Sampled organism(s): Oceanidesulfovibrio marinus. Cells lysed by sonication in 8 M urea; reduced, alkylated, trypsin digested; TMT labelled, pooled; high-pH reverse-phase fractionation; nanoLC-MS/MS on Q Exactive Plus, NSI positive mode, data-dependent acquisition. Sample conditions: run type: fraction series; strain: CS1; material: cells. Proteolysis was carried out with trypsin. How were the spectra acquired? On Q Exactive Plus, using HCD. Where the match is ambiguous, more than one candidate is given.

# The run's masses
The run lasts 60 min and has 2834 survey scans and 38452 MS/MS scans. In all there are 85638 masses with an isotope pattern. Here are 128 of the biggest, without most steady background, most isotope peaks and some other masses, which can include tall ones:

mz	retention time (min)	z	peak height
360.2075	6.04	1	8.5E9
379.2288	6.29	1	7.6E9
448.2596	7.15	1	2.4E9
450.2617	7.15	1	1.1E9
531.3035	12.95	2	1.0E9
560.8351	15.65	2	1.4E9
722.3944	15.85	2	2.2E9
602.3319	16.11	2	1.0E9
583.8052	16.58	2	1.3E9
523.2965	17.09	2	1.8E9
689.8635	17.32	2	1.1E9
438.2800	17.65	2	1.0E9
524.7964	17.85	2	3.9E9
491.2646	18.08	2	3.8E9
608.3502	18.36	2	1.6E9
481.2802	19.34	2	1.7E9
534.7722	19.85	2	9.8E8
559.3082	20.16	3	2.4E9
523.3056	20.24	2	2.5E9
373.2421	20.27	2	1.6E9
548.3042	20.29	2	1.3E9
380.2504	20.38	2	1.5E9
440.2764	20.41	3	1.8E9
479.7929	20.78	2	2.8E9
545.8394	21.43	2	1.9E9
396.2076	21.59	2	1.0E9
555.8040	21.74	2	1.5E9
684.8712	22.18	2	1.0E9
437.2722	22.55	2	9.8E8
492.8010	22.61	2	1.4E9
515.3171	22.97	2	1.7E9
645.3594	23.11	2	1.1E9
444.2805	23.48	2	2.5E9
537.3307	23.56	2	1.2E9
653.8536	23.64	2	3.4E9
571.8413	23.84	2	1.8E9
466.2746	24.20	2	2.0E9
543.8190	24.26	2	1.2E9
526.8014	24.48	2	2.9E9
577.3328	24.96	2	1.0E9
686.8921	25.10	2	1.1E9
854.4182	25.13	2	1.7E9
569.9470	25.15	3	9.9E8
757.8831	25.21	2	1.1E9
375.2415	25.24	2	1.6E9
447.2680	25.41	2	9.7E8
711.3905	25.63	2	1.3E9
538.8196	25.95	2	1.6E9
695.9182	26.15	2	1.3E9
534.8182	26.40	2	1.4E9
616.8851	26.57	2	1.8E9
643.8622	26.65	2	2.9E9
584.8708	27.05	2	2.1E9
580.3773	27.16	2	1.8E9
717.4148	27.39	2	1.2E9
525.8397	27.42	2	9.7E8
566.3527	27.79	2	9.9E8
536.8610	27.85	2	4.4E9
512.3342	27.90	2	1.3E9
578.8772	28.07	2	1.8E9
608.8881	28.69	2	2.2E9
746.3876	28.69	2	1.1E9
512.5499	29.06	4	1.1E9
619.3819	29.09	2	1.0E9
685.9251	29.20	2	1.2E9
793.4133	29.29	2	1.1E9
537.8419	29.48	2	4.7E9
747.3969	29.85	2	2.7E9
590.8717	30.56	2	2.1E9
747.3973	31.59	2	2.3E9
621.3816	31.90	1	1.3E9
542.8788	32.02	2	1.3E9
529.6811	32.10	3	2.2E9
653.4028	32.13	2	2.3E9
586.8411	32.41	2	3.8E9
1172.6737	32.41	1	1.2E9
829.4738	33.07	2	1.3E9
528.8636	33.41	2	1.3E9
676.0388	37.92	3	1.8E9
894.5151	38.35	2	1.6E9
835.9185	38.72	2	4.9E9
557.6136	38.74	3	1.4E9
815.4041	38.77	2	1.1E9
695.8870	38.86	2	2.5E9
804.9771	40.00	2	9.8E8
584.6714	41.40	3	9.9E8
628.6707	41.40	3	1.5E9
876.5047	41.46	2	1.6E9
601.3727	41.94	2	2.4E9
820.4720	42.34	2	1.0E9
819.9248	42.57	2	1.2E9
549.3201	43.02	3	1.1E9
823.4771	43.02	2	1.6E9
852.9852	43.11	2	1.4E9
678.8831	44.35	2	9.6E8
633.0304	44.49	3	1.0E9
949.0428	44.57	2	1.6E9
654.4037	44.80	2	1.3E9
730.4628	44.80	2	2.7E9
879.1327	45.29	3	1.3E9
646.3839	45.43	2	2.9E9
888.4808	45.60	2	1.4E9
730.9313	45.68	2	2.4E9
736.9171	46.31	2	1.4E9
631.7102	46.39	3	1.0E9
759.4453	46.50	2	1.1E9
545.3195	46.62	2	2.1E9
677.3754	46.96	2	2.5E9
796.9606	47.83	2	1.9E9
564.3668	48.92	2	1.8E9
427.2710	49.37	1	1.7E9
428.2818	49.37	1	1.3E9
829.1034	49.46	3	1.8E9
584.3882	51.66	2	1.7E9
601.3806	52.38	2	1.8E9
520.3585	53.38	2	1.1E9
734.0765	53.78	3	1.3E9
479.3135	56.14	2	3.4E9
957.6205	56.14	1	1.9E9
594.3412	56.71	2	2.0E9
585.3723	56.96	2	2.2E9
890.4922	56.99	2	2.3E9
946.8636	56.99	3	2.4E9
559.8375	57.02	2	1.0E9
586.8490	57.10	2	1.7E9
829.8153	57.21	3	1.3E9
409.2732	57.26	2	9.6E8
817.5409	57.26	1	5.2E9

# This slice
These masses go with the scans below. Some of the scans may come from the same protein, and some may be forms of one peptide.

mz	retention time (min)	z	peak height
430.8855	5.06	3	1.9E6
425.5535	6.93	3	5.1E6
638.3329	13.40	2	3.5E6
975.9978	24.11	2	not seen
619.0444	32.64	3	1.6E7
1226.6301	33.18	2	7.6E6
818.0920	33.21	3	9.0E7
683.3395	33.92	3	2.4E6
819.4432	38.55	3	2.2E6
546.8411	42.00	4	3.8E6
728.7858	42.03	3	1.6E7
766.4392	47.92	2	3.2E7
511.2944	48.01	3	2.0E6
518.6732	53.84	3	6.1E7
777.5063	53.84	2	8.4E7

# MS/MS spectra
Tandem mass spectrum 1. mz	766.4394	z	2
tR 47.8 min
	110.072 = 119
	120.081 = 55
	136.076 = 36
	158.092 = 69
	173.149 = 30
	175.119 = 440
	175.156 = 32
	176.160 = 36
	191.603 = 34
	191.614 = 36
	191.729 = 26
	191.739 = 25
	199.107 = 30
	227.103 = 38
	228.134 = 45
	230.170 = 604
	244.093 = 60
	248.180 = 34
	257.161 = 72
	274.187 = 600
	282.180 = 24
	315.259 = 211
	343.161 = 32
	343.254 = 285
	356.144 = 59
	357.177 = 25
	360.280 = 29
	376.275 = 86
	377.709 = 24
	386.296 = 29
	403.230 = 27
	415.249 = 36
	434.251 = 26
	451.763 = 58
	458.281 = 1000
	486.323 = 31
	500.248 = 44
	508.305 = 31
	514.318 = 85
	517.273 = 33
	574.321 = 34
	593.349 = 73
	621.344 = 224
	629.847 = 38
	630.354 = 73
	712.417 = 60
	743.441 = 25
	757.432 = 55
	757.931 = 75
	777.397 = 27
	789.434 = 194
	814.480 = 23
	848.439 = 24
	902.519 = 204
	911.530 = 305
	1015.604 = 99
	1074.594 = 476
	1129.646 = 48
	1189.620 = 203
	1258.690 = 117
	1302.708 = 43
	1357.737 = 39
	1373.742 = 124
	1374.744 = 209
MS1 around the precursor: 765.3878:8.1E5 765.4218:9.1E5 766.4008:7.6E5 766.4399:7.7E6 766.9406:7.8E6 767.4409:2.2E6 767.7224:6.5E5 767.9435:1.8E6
Peak assignments: y1 = 175.119; y2 = 274.187; y3 = 403.230; y4 = 517.273; y5 = 630.354; y6 = 743.441; y7 = 814.480; y8 = 911.530; y9 = 1074.594; y10 = 1189.620; b1 = 343.254; b2 = 458.281; b3 = 621.344; b5 = 789.434; b6 = 902.519; b7 = 1015.604; b8 = 1129.646; b9 = 1258.690; y1-NH3 = 158.092; y2-NH3 = 257.161; y4-NH3 = 500.248; a1 = 315.259; a3 = 593.349; prec-H2O 2+ = 757.432; prec-NH3 2+ = 757.931; int(LN) = 228.134; int(NE) = 244.093; int(PAL) = 282.180; int(NEV) = 343.161; int(LNE) = 357.177; imm. Y = 136.076; cleaved tag = 230.170
Match: [TMT6plex]-IDYPALLNEVR
Assignment confidence: very strong
Source protein: 5-methylthioadenosine/S-adenosylhomocysteine deaminase (mtaD, A0ABX6NE26)

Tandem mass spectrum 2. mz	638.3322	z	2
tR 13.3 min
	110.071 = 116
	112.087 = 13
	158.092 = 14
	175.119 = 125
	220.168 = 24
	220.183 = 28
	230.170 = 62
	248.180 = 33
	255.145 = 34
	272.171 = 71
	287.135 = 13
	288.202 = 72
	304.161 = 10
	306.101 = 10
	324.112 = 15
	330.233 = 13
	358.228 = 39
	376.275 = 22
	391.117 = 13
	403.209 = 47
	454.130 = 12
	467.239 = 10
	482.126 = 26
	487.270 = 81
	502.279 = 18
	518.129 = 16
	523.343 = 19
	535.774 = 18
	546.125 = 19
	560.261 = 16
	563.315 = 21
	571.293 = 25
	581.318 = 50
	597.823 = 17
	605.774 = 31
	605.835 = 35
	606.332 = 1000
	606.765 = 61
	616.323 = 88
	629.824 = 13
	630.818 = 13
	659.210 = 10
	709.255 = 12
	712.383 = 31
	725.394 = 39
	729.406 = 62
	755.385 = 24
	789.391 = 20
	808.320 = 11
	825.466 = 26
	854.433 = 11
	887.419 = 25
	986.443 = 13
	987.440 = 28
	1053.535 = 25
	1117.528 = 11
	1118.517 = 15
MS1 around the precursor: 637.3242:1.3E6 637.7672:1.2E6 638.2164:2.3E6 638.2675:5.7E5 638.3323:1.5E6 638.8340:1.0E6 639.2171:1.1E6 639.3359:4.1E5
Peak assignments: y1 = 175.119; y2 = 304.161; y6 = 789.391; b1 = 358.228; b2 = 487.270; b4 = 712.383; b5 = 825.466; y1-NH3 = 158.092; y2-NH3 = 287.135; y6-CH4SO = 725.394; y7-CH4SO = 854.433; a1 = 330.233; prec-CH4SO 2+ = 606.332; prec-NH3 2+ = 629.824; imm. R-NH3 = 112.087; cleaved tag = 230.170
Match: [TMT6plex]-QEPQLM[Oxidation]ER
Assignment confidence: strong
Source protein: U32 family peptidase (E8L03_19440, A0ABX6NJX4)

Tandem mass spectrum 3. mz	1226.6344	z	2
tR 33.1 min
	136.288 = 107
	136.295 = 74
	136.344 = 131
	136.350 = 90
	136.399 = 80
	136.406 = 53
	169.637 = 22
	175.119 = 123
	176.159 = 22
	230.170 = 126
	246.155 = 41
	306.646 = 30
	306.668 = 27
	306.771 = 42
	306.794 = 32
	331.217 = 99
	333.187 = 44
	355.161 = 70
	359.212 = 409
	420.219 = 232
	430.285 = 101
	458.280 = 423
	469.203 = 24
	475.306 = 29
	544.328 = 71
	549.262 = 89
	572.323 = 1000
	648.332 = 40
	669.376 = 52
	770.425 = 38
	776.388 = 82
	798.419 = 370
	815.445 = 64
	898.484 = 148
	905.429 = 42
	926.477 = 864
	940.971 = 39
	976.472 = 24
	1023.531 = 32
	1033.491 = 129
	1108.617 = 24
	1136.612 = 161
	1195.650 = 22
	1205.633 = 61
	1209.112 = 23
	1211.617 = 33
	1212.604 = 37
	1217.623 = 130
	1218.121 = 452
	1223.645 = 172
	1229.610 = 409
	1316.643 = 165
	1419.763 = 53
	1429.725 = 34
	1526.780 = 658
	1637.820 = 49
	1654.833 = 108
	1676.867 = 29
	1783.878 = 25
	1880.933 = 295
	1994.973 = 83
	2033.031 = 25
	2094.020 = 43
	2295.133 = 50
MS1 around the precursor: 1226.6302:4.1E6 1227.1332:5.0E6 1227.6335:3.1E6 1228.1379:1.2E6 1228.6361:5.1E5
Peak assignments: y1 = 175.119; y2 = 246.155; y3 = 333.187; y4 = 420.219; y5 = 549.262; y6 = 648.332; y7 = 776.388; y8 = 905.429; y9 = 976.472; y10 = 1033.491; y12 = 1229.610; y13 = 1316.643; y14 = 1429.725; y15 = 1526.780; y16 = 1654.833; y17 = 1783.878; y18 = 1880.933; y18 2+ = 940.971; y19 = 1994.973; b1 = 359.212; b2 = 458.280; b3 = 572.323; b4 = 669.376; b5 = 798.419; b6 = 926.477; b7 = 1023.531; b8 = 1136.612; b9 = 1223.645; b11 = 1419.763; b14 = 1676.867; b17 = 2033.031; y16-NH3 = 1637.820; b9-H2O = 1205.633; a1 = 331.217; a2 = 430.285; a3 = 544.328; a5 = 770.425; a6 = 898.484; a8 = 1108.617; a9 = 1195.650; prec-H2O 2+ = 1217.623; prec-NH3 2+ = 1218.121; int(PEQ) = 355.161; int(NPEQ) = 469.203; cleaved tag = 230.170
Match: [TMT6plex]-EVNPEQPLSPVGAEQVESSAR
Assignment confidence: very strong
Source protein: Histidine phosphatase family protein (DQK91_11975, A0A6P1ZIA5)

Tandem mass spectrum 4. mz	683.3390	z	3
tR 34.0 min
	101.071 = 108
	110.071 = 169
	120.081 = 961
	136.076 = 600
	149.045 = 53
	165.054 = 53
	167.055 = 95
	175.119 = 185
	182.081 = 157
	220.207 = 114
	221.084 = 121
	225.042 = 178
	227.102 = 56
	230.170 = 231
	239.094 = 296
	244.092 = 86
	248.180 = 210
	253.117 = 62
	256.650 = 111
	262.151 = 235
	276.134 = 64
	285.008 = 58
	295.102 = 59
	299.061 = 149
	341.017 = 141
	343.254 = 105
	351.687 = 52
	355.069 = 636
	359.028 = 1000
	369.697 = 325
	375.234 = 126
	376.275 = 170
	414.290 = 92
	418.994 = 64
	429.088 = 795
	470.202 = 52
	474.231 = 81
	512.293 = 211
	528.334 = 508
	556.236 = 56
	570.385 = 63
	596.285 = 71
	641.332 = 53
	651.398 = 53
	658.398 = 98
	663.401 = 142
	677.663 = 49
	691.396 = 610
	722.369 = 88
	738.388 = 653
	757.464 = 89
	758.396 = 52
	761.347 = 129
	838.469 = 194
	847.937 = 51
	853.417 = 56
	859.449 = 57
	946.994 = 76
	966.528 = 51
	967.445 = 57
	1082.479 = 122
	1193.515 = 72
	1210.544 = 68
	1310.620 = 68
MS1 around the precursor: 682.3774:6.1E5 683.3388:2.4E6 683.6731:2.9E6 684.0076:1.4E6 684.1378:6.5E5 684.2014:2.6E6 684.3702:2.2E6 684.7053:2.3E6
Peak assignments: y1 = 175.119; y2 = 262.151; y3 = 375.234; y4 = 512.293; y4 2+ = 256.650; y5 = 641.332; y6 = 738.388; y6 2+ = 369.697; y7 = 853.417; y9 = 1082.479; y10 = 1210.544; b1 = 343.254; b2 = 414.290; b3 = 528.334; b4 = 691.396; b5 = 838.469; b6 = 966.528; b9 = 1310.620; y10-NH3 = 1193.515; a4 = 663.401; prec-NH3 3+ = 677.663; int(PE) = 227.102; int(QD) = 244.092; int(FQ) = 276.134; imm. Q = 101.071; imm. H = 110.071; imm. F = 120.081; imm. Y = 136.076; cleaved tag = 230.170
Match: [TMT6plex]-LANYFQDNDPEHLSR
Assignment confidence: very strong
Source protein: Uncharacterized protein (E8L03_14905, A0ABX6NHM4)

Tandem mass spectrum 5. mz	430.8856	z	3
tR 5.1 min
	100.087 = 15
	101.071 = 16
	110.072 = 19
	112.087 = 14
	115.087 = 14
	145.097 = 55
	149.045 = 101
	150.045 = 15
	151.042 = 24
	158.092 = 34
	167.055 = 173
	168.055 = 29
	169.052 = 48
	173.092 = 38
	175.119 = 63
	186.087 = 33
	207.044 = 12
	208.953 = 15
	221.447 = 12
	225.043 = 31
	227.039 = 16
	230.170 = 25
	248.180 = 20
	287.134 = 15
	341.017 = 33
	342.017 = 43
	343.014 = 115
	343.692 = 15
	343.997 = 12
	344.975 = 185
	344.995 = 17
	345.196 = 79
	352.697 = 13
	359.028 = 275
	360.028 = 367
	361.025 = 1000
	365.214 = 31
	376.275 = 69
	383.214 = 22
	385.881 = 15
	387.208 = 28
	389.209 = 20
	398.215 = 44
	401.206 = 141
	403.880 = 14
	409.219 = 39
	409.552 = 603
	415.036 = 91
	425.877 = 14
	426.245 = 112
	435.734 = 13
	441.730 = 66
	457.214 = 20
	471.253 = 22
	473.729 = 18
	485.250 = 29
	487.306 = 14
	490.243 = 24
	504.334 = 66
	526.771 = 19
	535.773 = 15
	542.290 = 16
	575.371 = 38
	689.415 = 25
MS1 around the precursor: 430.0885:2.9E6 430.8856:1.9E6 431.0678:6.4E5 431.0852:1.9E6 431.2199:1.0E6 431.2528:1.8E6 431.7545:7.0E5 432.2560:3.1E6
Peak assignments: y1 = 175.119; y4 = 490.243; y8 2+ = 473.729; b1 = 345.196; b4 2+ = 343.692; b5 2+ = 401.206; b7 2+ = 485.250; y1-NH3 = 158.092; y4-CH4SO = 426.245; y8-CH4SO 2+ = 441.730; prec-CH4SO 3+ = 409.552; imm. Q = 101.071; imm. R-NH3 = 112.087; cleaved tag = 230.170
Match: [TMT6plex]-DQGRDPAM[Oxidation]R
Assignment confidence: strong
Source protein: U32 family peptidase (E8L03_19440, A0ABX6NJX4)

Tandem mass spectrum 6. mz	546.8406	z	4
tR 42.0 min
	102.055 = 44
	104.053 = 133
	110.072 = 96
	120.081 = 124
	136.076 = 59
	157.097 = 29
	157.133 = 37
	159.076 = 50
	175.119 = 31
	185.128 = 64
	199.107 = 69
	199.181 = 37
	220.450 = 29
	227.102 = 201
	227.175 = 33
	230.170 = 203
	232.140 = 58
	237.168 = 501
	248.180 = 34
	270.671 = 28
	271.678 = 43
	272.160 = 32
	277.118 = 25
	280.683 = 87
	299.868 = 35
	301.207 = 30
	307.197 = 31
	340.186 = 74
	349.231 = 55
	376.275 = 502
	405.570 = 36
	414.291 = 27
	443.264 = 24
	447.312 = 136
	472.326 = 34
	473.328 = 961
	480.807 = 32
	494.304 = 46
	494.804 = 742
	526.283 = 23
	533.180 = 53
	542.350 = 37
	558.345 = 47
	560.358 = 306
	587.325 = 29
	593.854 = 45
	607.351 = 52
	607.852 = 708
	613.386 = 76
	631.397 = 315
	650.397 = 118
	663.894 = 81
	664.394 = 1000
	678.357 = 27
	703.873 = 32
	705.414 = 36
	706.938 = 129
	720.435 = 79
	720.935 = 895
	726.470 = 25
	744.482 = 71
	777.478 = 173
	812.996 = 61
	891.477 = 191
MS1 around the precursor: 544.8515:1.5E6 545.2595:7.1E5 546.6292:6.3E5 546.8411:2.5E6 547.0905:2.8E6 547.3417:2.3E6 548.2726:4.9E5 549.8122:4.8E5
Peak assignments: y1 = 376.275; y2 = 473.328; y2 2+ = 237.168; y3 = 560.358; y3 2+ = 280.683; y4 = 631.397; y5 = 744.482; b1 = 301.207; b2 = 414.291; b5 2+ = 494.804; b7 2+ = 607.852; b8 2+ = 664.394; b9 2+ = 720.935; b10 2+ = 777.478; b11 2+ = 812.996; y3-H2O = 542.350; y3-H2O 2+ = 271.678; y4-H2O = 613.386; y4-H2O 2+ = 307.197; y5-H2O = 726.470; int(IA-CO) = 157.133; int(AS) = 159.076; int(IA) = 185.128; int(PE-CO) = 199.107; int(LI-CO) = 199.181; int(PE) = 227.102; int(LI) = 227.175; int(IAS) = 272.160; int(PEL) = 340.186; imm. E = 102.055; cleaved tag = 230.170
Match: [TMT6plex]-ALGC[Carbamidomethyl]K[TMT6plex]PELIIASPK[TMT6plex]
Assignment confidence: very strong
Source protein: Histidine phosphatase family protein (DQK91_11975, A0A6P1ZIA5)

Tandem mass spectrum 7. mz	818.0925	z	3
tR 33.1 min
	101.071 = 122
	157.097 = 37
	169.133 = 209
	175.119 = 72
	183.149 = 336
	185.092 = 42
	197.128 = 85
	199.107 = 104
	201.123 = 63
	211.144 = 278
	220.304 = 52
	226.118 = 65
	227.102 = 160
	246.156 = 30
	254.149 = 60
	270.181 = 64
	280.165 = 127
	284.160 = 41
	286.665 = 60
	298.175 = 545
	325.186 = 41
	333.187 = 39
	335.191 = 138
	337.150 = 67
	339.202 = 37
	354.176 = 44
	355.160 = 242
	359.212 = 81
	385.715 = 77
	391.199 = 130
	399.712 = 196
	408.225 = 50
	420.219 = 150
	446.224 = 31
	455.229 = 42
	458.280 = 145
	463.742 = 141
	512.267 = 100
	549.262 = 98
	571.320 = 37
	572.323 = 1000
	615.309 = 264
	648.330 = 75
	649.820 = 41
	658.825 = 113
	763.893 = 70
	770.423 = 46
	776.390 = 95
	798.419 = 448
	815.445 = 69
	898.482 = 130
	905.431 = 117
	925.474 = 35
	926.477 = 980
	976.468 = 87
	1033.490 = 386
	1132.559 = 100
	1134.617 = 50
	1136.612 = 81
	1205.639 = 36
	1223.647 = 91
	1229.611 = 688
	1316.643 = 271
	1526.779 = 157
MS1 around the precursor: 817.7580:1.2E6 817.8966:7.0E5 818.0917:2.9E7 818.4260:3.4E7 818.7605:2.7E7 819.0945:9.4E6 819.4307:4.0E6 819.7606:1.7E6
The same neutral mass as scan 3, at another charge and at about the same time. The peaks in common include that scan's y6, y7, y8, y9, y10, y12, y13 and y15.
Peak assignments: y1 = 175.119; y2 = 246.156; y3 = 333.187; y4 = 420.219; y5 = 549.262; y6 = 648.330; y7 = 776.390; y8 = 905.431; y9 = 976.468; y10 = 1033.490; y11 = 1132.559; y12 = 1229.611; y12 2+ = 615.309; y13 = 1316.643; y13 2+ = 658.825; y15 = 1526.779; y15 2+ = 763.893; b1 = 359.212; b2 = 458.280; b3 = 572.323; b5 = 798.419; b6 = 926.477; b8 = 1136.612; b9 = 1223.647; y13-H2O 2+ = 649.820; b9-H2O = 1205.639; a5 = 770.423; a6 = 898.482; int(VG) = 157.097; int(PV-CO) = 169.133; int(PL-CO) = 183.149; int(SP) = 185.092; int(PV) = 197.128; int(PE-CO) = 199.107; int(LS) = 201.123; int(PL) = 211.144; int(QP) = 226.118; int(PE) = 227.102; int(PVG) = 254.149; int(PLS-H2O) = 280.165; int(SPV) = 284.160; int(PLS) = 298.175; int(PVGA) = 325.186; int(PEQ-H2O) = 337.150; int(QPL) = 339.202; int(PEQ) = 355.160; imm. Q = 101.071
Match: [TMT6plex]-EVNPEQPLSPVGAEQVESSAR
Assignment confidence: very strong
Source protein: Histidine phosphatase family protein (DQK91_11975, A0A6P1ZIA5)

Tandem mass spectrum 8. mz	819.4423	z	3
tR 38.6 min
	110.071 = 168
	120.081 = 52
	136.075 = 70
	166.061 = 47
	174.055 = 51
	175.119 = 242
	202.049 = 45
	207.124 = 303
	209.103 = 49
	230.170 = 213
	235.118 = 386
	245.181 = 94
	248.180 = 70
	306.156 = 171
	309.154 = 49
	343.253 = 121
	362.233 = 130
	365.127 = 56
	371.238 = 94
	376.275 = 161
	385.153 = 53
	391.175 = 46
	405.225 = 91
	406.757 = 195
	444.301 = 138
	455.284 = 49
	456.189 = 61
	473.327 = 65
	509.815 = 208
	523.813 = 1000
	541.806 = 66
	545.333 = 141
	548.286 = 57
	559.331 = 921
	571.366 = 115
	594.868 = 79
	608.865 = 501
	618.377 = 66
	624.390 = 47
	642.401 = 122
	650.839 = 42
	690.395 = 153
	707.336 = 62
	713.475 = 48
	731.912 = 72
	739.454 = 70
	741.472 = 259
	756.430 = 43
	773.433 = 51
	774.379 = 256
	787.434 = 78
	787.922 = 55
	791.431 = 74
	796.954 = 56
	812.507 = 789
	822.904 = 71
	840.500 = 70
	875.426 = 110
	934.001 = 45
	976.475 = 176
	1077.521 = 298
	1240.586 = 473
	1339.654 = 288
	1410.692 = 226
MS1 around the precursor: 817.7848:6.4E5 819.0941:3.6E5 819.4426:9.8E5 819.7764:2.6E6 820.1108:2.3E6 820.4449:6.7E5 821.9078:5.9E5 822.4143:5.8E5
Peak assignments: y1 = 175.119; y4 = 548.286; y6 = 774.379; y7 = 875.426; y8 = 976.475; y9 = 1077.521; y10 = 1240.586; y11 = 1339.654; y12 = 1410.692; y14 2+ = 822.904; b1 = 343.253; b2 = 444.301; b4 = 642.401; b5 = 741.472; b6 = 812.507; b8 2+ = 523.813; b9 2+ = 559.331; b10 2+ = 608.865; b11 2+ = 690.395; b4-H2O = 624.390; b12-H2O 2+ = 731.912; a5 = 713.475; int(PH-CO) = 207.124; int(HA) = 209.103; int(PH) = 235.118; int(APH) = 306.156; int(VAPH) = 405.225; imm. H = 110.071; imm. Y = 136.075; cleaved tag = 230.170
Match: [TMT6plex]-ITPTVAPHAVYTTTPEMLER
Assignment confidence: very strong
Source protein: 5-methylthioadenosine/S-adenosylhomocysteine deaminase (mtaD, A0ABX6NE26)

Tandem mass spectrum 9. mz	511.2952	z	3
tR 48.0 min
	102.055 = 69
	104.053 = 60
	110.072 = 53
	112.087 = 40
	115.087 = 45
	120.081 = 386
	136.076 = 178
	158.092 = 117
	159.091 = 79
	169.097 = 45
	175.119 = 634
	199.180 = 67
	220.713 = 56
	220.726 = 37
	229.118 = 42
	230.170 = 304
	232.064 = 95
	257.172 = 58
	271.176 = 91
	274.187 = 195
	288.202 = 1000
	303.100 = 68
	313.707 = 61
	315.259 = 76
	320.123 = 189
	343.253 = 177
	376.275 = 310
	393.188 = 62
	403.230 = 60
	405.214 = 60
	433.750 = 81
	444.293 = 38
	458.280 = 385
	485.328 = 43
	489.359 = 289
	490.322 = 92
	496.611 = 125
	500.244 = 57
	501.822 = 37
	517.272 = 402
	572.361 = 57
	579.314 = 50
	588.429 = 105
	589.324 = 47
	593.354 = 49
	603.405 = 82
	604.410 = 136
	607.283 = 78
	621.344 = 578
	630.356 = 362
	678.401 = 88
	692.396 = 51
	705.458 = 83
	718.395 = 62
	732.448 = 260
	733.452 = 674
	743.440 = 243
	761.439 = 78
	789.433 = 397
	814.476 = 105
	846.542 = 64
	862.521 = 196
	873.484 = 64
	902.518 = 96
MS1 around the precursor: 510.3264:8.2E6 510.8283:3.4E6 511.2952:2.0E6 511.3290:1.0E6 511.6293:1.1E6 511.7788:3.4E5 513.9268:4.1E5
Same neutral mass as scan 1, in a different charge state and at about the same time. Recurring here: scan 1's b6, y1, y2, y3, y4, y5, y6 and y7.
Peak assignments: y1 = 175.119; y2 = 274.187; y3 = 403.230; y4 = 517.272; y5 = 630.356; y6 = 743.440; y7 = 814.476; b1 = 343.253; b2 = 458.280; b3 = 621.344; b4 = 718.395; b5 = 789.433; b6 = 902.518; y1-NH3 = 158.092; y4-NH3 = 500.244; a1 = 315.259; a3 = 593.354; a5 = 761.439; int(PA) = 169.097; int(EV) = 229.118; imm. E = 102.055; imm. R-NH3 = 112.087; imm. Y = 136.076; cleaved tag = 230.170
Match: [TMT6plex]-IDYPALLNEVR
Assignment confidence: very strong
Source protein: 5-methylthioadenosine/S-adenosylhomocysteine deaminase (mtaD, A0ABX6NE26)

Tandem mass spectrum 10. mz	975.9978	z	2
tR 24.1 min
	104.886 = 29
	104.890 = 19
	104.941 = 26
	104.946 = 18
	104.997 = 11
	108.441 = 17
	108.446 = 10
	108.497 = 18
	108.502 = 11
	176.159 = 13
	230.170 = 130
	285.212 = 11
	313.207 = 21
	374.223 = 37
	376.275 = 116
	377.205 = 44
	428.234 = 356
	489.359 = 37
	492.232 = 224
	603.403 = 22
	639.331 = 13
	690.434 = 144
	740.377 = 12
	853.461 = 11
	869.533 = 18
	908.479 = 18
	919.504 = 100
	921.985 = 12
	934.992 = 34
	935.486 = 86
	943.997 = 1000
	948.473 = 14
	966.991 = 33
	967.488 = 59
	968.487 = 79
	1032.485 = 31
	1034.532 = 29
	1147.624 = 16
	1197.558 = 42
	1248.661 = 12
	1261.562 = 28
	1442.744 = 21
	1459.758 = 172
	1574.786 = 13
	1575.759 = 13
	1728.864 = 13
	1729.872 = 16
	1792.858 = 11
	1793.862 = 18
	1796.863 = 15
Peak assignments: y1 = 376.275; y2 = 489.359; y3 = 603.403; y4 = 690.434; y6 = 919.504; y7 = 1034.532; y8 = 1147.624; y9 = 1248.661; y11 = 1459.758; y12 = 1574.786; b1 = 377.205; b2 = 492.232; b7 = 1032.485; b9 = 1261.562; y11-NH3 = 1442.744; b2-CH4SO = 428.234; b4-CH4SO = 639.331; b5-CH4SO = 740.377; b6-CH4SO = 853.461; b7-CH4SO = 968.487; b9-CH4SO = 1197.558; prec-CH4SO 2+ = 943.997; prec-H2O 2+ = 966.991; prec-NH3 2+ = 967.488; cleaved tag = 230.170
Match: [TMT6plex]-M[Oxidation]DPNTLDNDSNLK[TMT6plex]
Assignment confidence: very strong
Source protein: Uncharacterized protein (E8L03_14905, A0ABX6NHM4)

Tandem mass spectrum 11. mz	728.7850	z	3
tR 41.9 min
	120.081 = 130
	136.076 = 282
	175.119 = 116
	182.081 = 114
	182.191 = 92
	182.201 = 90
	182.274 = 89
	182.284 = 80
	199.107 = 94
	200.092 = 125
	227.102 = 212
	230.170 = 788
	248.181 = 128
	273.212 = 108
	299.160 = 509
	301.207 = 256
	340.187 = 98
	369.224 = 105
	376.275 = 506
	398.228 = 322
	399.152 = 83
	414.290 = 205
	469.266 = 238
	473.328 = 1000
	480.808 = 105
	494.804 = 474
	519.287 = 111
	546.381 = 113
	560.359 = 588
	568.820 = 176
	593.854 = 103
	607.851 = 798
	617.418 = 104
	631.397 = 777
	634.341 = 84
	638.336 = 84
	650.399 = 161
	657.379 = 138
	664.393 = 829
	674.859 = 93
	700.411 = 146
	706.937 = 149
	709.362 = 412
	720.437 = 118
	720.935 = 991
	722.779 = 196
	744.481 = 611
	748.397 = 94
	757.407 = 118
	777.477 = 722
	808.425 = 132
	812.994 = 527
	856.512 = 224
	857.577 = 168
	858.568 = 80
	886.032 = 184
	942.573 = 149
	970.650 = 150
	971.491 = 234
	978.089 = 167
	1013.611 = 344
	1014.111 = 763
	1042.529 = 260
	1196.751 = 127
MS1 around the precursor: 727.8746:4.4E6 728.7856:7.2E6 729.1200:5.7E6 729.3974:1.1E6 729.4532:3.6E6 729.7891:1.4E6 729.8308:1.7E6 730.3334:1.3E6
Same neutral mass as scan 6, in a different charge state and at about the same time. Recurring here: scan 6's b9 2+, b10 2+, b11 2+, y1, y2, y3, y4 and y5.
Peak assignments: y1 = 376.275; y2 = 473.328; y3 = 560.359; y4 = 631.397; y5 = 744.481; y7 = 970.650; y9 = 1196.751; y12 2+ = 886.032; y13 2+ = 942.573; b1 = 301.207; b2 = 414.290; b5 2+ = 494.804; b7 2+ = 607.851; b8 2+ = 664.393; b9 2+ = 720.935; b10 2+ = 777.477; b11 2+ = 812.994; b12 2+ = 856.512; a1 = 273.212; prec-H2O 3+ = 722.779; int(PE-CO) = 199.107; int(PE) = 227.102; int(PEL) = 340.187; cleaved tag = 230.170
Match: [TMT6plex]-ALGC[Carbamidomethyl]K[TMT6plex]PELIIASPK[TMT6plex]
Assignment confidence: very strong
Source protein: Histidine phosphatase family protein (DQK91_11975, A0A6P1ZIA5)

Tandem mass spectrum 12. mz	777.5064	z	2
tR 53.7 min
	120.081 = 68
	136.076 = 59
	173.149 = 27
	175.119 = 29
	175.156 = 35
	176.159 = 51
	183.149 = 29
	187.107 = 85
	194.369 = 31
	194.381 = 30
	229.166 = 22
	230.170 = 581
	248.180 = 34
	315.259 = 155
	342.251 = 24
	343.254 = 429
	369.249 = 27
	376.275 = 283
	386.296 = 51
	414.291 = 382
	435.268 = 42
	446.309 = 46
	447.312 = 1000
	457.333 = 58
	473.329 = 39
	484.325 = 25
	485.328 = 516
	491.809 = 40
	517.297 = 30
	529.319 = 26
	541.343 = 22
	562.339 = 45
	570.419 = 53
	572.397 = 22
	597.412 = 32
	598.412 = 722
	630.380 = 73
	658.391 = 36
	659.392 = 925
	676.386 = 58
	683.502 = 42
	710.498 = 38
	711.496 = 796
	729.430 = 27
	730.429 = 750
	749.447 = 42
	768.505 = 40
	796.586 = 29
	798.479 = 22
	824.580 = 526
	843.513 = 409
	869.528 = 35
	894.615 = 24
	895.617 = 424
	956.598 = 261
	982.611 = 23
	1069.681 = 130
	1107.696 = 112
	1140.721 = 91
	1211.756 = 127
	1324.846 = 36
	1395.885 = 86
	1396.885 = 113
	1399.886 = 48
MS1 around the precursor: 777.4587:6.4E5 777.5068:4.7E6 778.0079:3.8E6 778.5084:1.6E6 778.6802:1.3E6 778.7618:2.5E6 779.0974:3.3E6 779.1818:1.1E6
Peak assignments: y1 = 376.275; y2 = 447.312; y3 = 562.339; y4 = 659.392; y5 = 730.429; y6 = 843.513; y7 = 956.598; y8 = 1069.681; y9 = 1140.721; y10 = 1211.756; b1 = 343.254; b2 = 414.291; b3 = 485.328; b4 = 598.412; b5 = 711.496; b6 = 824.580; b7 = 895.617; b9 = 1107.696; a1 = 315.259; a2 = 386.296; a3 = 457.333; a4 = 570.419; a5 = 683.502; a6 = 796.586; prec-H2O 2+ = 768.505; int(AALL) = 369.249; cleaved tag = 230.170
Match: [TMT6plex]-LAALLIAPDAK[TMT6plex]
Assignment confidence: very strong
Source protein: Histidine phosphatase family protein (DQK91_11975, A0A6P1ZIA5)

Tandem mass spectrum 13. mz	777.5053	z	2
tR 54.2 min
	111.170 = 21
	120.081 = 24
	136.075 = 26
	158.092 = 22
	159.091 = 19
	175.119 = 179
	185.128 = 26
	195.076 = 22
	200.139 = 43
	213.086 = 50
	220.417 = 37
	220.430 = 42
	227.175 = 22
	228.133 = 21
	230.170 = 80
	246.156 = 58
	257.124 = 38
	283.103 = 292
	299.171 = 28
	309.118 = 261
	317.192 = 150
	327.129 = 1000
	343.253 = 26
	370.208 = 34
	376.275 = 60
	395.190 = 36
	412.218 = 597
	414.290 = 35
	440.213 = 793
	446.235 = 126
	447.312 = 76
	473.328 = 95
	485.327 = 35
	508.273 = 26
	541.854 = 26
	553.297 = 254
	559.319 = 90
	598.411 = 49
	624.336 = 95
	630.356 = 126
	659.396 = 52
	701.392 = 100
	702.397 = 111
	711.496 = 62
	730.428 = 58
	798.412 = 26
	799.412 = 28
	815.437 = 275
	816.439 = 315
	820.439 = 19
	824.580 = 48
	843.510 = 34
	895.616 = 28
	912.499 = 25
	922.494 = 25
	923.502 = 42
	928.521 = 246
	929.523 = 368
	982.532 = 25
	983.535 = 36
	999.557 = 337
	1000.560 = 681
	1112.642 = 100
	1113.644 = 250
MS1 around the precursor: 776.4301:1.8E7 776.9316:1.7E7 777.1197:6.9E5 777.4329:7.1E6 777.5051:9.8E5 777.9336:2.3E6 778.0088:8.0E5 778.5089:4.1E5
The same precursor as scan 12. Shared peaks include that scan's b5, b6, b7, y1, y2, y4, y5 and y6.
Peak assignments: y1 = 376.275; y2 = 447.312; y4 = 659.396; y5 = 730.428; y6 = 843.510; b1 = 343.253; b2 = 414.290; b3 = 485.327; b4 = 598.411; b5 = 711.496; b6 = 824.580; b7 = 895.616; cleaved tag = 230.170
Match: [TMT6plex]-LAALLIAPDAK[TMT6plex]
Assignment confidence: strong
Source protein: Histidine phosphatase family protein (DQK91_11975, A0A6P1ZIA5)

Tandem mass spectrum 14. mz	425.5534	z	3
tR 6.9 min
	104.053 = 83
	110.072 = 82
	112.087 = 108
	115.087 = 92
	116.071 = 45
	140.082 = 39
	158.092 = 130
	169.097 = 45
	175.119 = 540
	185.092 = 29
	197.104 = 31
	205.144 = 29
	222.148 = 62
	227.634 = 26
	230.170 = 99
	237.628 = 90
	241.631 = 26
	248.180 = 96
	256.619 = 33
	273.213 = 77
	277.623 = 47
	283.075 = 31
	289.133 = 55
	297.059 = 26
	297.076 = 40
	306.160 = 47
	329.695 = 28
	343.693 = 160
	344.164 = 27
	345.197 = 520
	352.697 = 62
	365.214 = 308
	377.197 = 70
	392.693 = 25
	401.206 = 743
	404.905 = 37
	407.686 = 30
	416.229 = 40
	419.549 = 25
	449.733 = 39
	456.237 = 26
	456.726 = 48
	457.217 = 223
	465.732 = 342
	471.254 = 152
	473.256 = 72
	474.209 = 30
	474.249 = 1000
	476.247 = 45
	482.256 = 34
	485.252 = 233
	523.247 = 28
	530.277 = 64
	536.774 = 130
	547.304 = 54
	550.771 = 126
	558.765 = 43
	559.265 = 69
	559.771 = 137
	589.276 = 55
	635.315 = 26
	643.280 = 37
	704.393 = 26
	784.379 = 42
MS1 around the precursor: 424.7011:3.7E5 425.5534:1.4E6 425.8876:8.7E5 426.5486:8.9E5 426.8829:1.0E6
Compared with scan 5, the neutral mass is about 16.00 Da lighter. The peaks in common include scan 5's b1, b4 2+, b5 2+, b7 2+ and y1. Shifted by that mass, divided by the ion's charge: that scan's y4 to 474.249, y8 2+ to 465.732.
Peak assignments: y1 = 175.119; y2 = 306.160; y3 = 377.197; y4 = 474.249; y4 2+ = 237.628; y5 = 589.276; y8 2+ = 465.732; b1 = 345.197; b2 = 473.256; b3 = 530.277; b4 2+ = 343.693; b5 2+ = 401.206; b6 2+ = 449.733; b7 2+ = 485.252; b8 2+ = 550.771; y1-NH3 = 158.092; y2-NH3 = 289.133; y4-H2O = 456.237; y8-H2O 2+ = 456.726; b5-NH3 = 784.379; b5-NH3 2+ = 392.693; b7-H2O 2+ = 476.247; prec-H2O 3+ = 419.549; int(PA) = 169.097; int(QGRD) = 457.217; imm. M = 104.053; imm. R-NH3 = 112.087; cleaved tag = 230.170
Match: [TMT6plex]-DQGRDPAMR
Assignment confidence: very strong
Source protein: U32 family peptidase (E8L03_19440, A0ABX6NJX4)

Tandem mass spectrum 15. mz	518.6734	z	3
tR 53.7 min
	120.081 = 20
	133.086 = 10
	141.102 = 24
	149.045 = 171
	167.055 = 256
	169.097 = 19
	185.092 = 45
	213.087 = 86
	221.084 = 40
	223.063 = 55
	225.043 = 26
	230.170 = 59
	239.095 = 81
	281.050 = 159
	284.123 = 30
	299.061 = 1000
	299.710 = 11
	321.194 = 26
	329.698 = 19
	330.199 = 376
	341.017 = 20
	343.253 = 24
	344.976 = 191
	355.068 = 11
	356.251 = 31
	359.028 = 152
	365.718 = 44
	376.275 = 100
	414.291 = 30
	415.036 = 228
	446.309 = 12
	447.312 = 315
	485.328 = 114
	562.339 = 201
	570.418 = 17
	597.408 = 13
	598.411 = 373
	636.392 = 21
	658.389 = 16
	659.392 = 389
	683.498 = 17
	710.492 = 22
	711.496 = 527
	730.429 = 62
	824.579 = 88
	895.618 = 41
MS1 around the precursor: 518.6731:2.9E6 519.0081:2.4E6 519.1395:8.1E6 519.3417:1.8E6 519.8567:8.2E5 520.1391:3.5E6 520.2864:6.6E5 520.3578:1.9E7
The same neutral mass as scan 12, at another charge and at about the same time. The peaks in common include scan 12's b5, b6, b7, y1, y2, y3, y4 and y5.
Peak assignments: y1 = 376.275; y2 = 447.312; y3 = 562.339; y4 = 659.392; y4 2+ = 330.199; y5 = 730.429; y5 2+ = 365.718; b1 = 343.253; b2 = 414.291; b3 = 485.328; b4 = 598.411; b5 = 711.496; b6 = 824.579; b7 = 895.618; y4-H2O 2+ = 321.194; a4 = 570.418; a5 = 683.498; int(AP-CO) = 141.102; int(AP) = 169.097; int(PD-CO) = 185.092; int(PD) = 213.087; int(APD) = 284.123; cleaved tag = 230.170
Match: [TMT6plex]-LAALLIAPDAK[TMT6plex]
Assignment confidence: very strong
Source protein: Histidine phosphatase family protein (DQK91_11975, A0A6P1ZIA5)

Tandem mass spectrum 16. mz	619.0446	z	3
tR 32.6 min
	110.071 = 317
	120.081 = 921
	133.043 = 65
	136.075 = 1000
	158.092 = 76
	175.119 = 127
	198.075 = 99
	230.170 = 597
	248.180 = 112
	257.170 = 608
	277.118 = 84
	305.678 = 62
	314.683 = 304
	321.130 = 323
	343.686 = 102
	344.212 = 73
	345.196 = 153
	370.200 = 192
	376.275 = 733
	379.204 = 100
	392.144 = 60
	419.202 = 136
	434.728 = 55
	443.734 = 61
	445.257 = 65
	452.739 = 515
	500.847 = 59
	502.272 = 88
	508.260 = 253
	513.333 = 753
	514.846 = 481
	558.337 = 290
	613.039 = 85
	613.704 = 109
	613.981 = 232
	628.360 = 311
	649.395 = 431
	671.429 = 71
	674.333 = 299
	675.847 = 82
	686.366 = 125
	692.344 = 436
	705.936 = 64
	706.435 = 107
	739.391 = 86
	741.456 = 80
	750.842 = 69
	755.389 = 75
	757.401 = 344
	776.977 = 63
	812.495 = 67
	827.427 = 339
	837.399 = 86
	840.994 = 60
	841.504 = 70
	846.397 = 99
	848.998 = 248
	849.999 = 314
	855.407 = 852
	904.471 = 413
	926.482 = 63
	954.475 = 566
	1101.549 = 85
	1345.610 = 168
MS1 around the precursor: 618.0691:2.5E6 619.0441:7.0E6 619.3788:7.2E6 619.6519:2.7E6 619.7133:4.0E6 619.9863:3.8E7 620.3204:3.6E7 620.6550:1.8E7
Peak assignments: y1 = 175.119; y9 = 827.427; b1 = 344.212; b2 = 445.257; b3 = 558.337; b4 = 671.429; b5 2+ = 514.846; b8 2+ = 649.395; b9 2+ = 705.936; b10 2+ = 741.456; b11 2+ = 776.977; b12 2+ = 812.495; b13 2+ = 840.994; y1-NH3 = 158.092; prec-H2O 3+ = 613.039; cleaved tag = 230.170; b9 2+ iso1 = 706.435; b13 2+ iso1 = 841.504
Match: [TMT6plex]-NTLLK[TMT6plex]PGDLAAAGR
Assignment confidence: very strong
Source protein: U32 family peptidase (E8L03_19440, A0ABX6NJX4)

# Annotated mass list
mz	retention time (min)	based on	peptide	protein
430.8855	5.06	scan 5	[TMT6plex]-DQGRDPAM[Oxidation]R	U32 family peptidase (A0ABX6NJX4)
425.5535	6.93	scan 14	[TMT6plex]-DQGRDPAMR	U32 family peptidase (A0ABX6NJX4)
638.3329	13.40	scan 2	[TMT6plex]-QEPQLM[Oxidation]ER	U32 family peptidase (A0ABX6NJX4)
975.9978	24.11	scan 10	[TMT6plex]-M[Oxidation]DPNTLDNDSNLK[TMT6plex]	Uncharacterized protein (A0ABX6NHM4)
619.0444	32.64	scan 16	[TMT6plex]-NTLLK[TMT6plex]PGDLAAAGR	U32 family peptidase (A0ABX6NJX4)
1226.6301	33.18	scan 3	[TMT6plex]-EVNPEQPLSPVGAEQVESSAR	Histidine phosphatase family protein (A0A6P1ZIA5)
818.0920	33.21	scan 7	[TMT6plex]-EVNPEQPLSPVGAEQVESSAR	Histidine phosphatase family protein (A0A6P1ZIA5)
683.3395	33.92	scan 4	[TMT6plex]-LANYFQDNDPEHLSR	Uncharacterized protein (A0ABX6NHM4)
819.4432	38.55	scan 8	[TMT6plex]-ITPTVAPHAVYTTTPEMLER	mtaD
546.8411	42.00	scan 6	[TMT6plex]-ALGC[Carbamidomethyl]K[TMT6plex]PELIIASPK[TMT6plex]	Histidine phosphatase family protein (A0A6P1ZIA5)
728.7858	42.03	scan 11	[TMT6plex]-ALGC[Carbamidomethyl]K[TMT6plex]PELIIASPK[TMT6plex]	Histidine phosphatase family protein (A0A6P1ZIA5)
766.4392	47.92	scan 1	[TMT6plex]-IDYPALLNEVR	mtaD
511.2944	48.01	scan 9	[TMT6plex]-IDYPALLNEVR	mtaD
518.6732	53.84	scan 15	[TMT6plex]-LAALLIAPDAK[TMT6plex]	Histidine phosphatase family protein (A0A6P1ZIA5)
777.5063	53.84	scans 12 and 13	[TMT6plex]-LAALLIAPDAK[TMT6plex]	Histidine phosphatase family protein (A0A6P1ZIA5)

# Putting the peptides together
- Scans 1, 8 and 9: 2 peptides of 5-methylthioadenosine/S-adenosylhomocysteine deaminase (mtaD, A0ABX6NE26). These scans cover residues 185-204 and 420-430 of its 444 residues.
- Scans 2, 5, 14 and 16: 3 peptides of U32 family peptidase (E8L03_19440, A0ABX6NJX4). These scans cover residues 77-90, 272-280 and 446-453 of its 737 residues.
- Scans 3, 6, 7, 11, 12, 13 and 15: 3 peptides of Histidine phosphatase family protein (DQK91_11975, A0A6P1ZIA5). These scans cover residues 75-95, 99-112 and 173-183 of its 223 residues.
- Scans 4 and 10: 2 peptides of Uncharacterized protein (E8L03_14905, A0ABX6NHM4). These scans cover residues 1-13 and 25-39 of its 70 residues.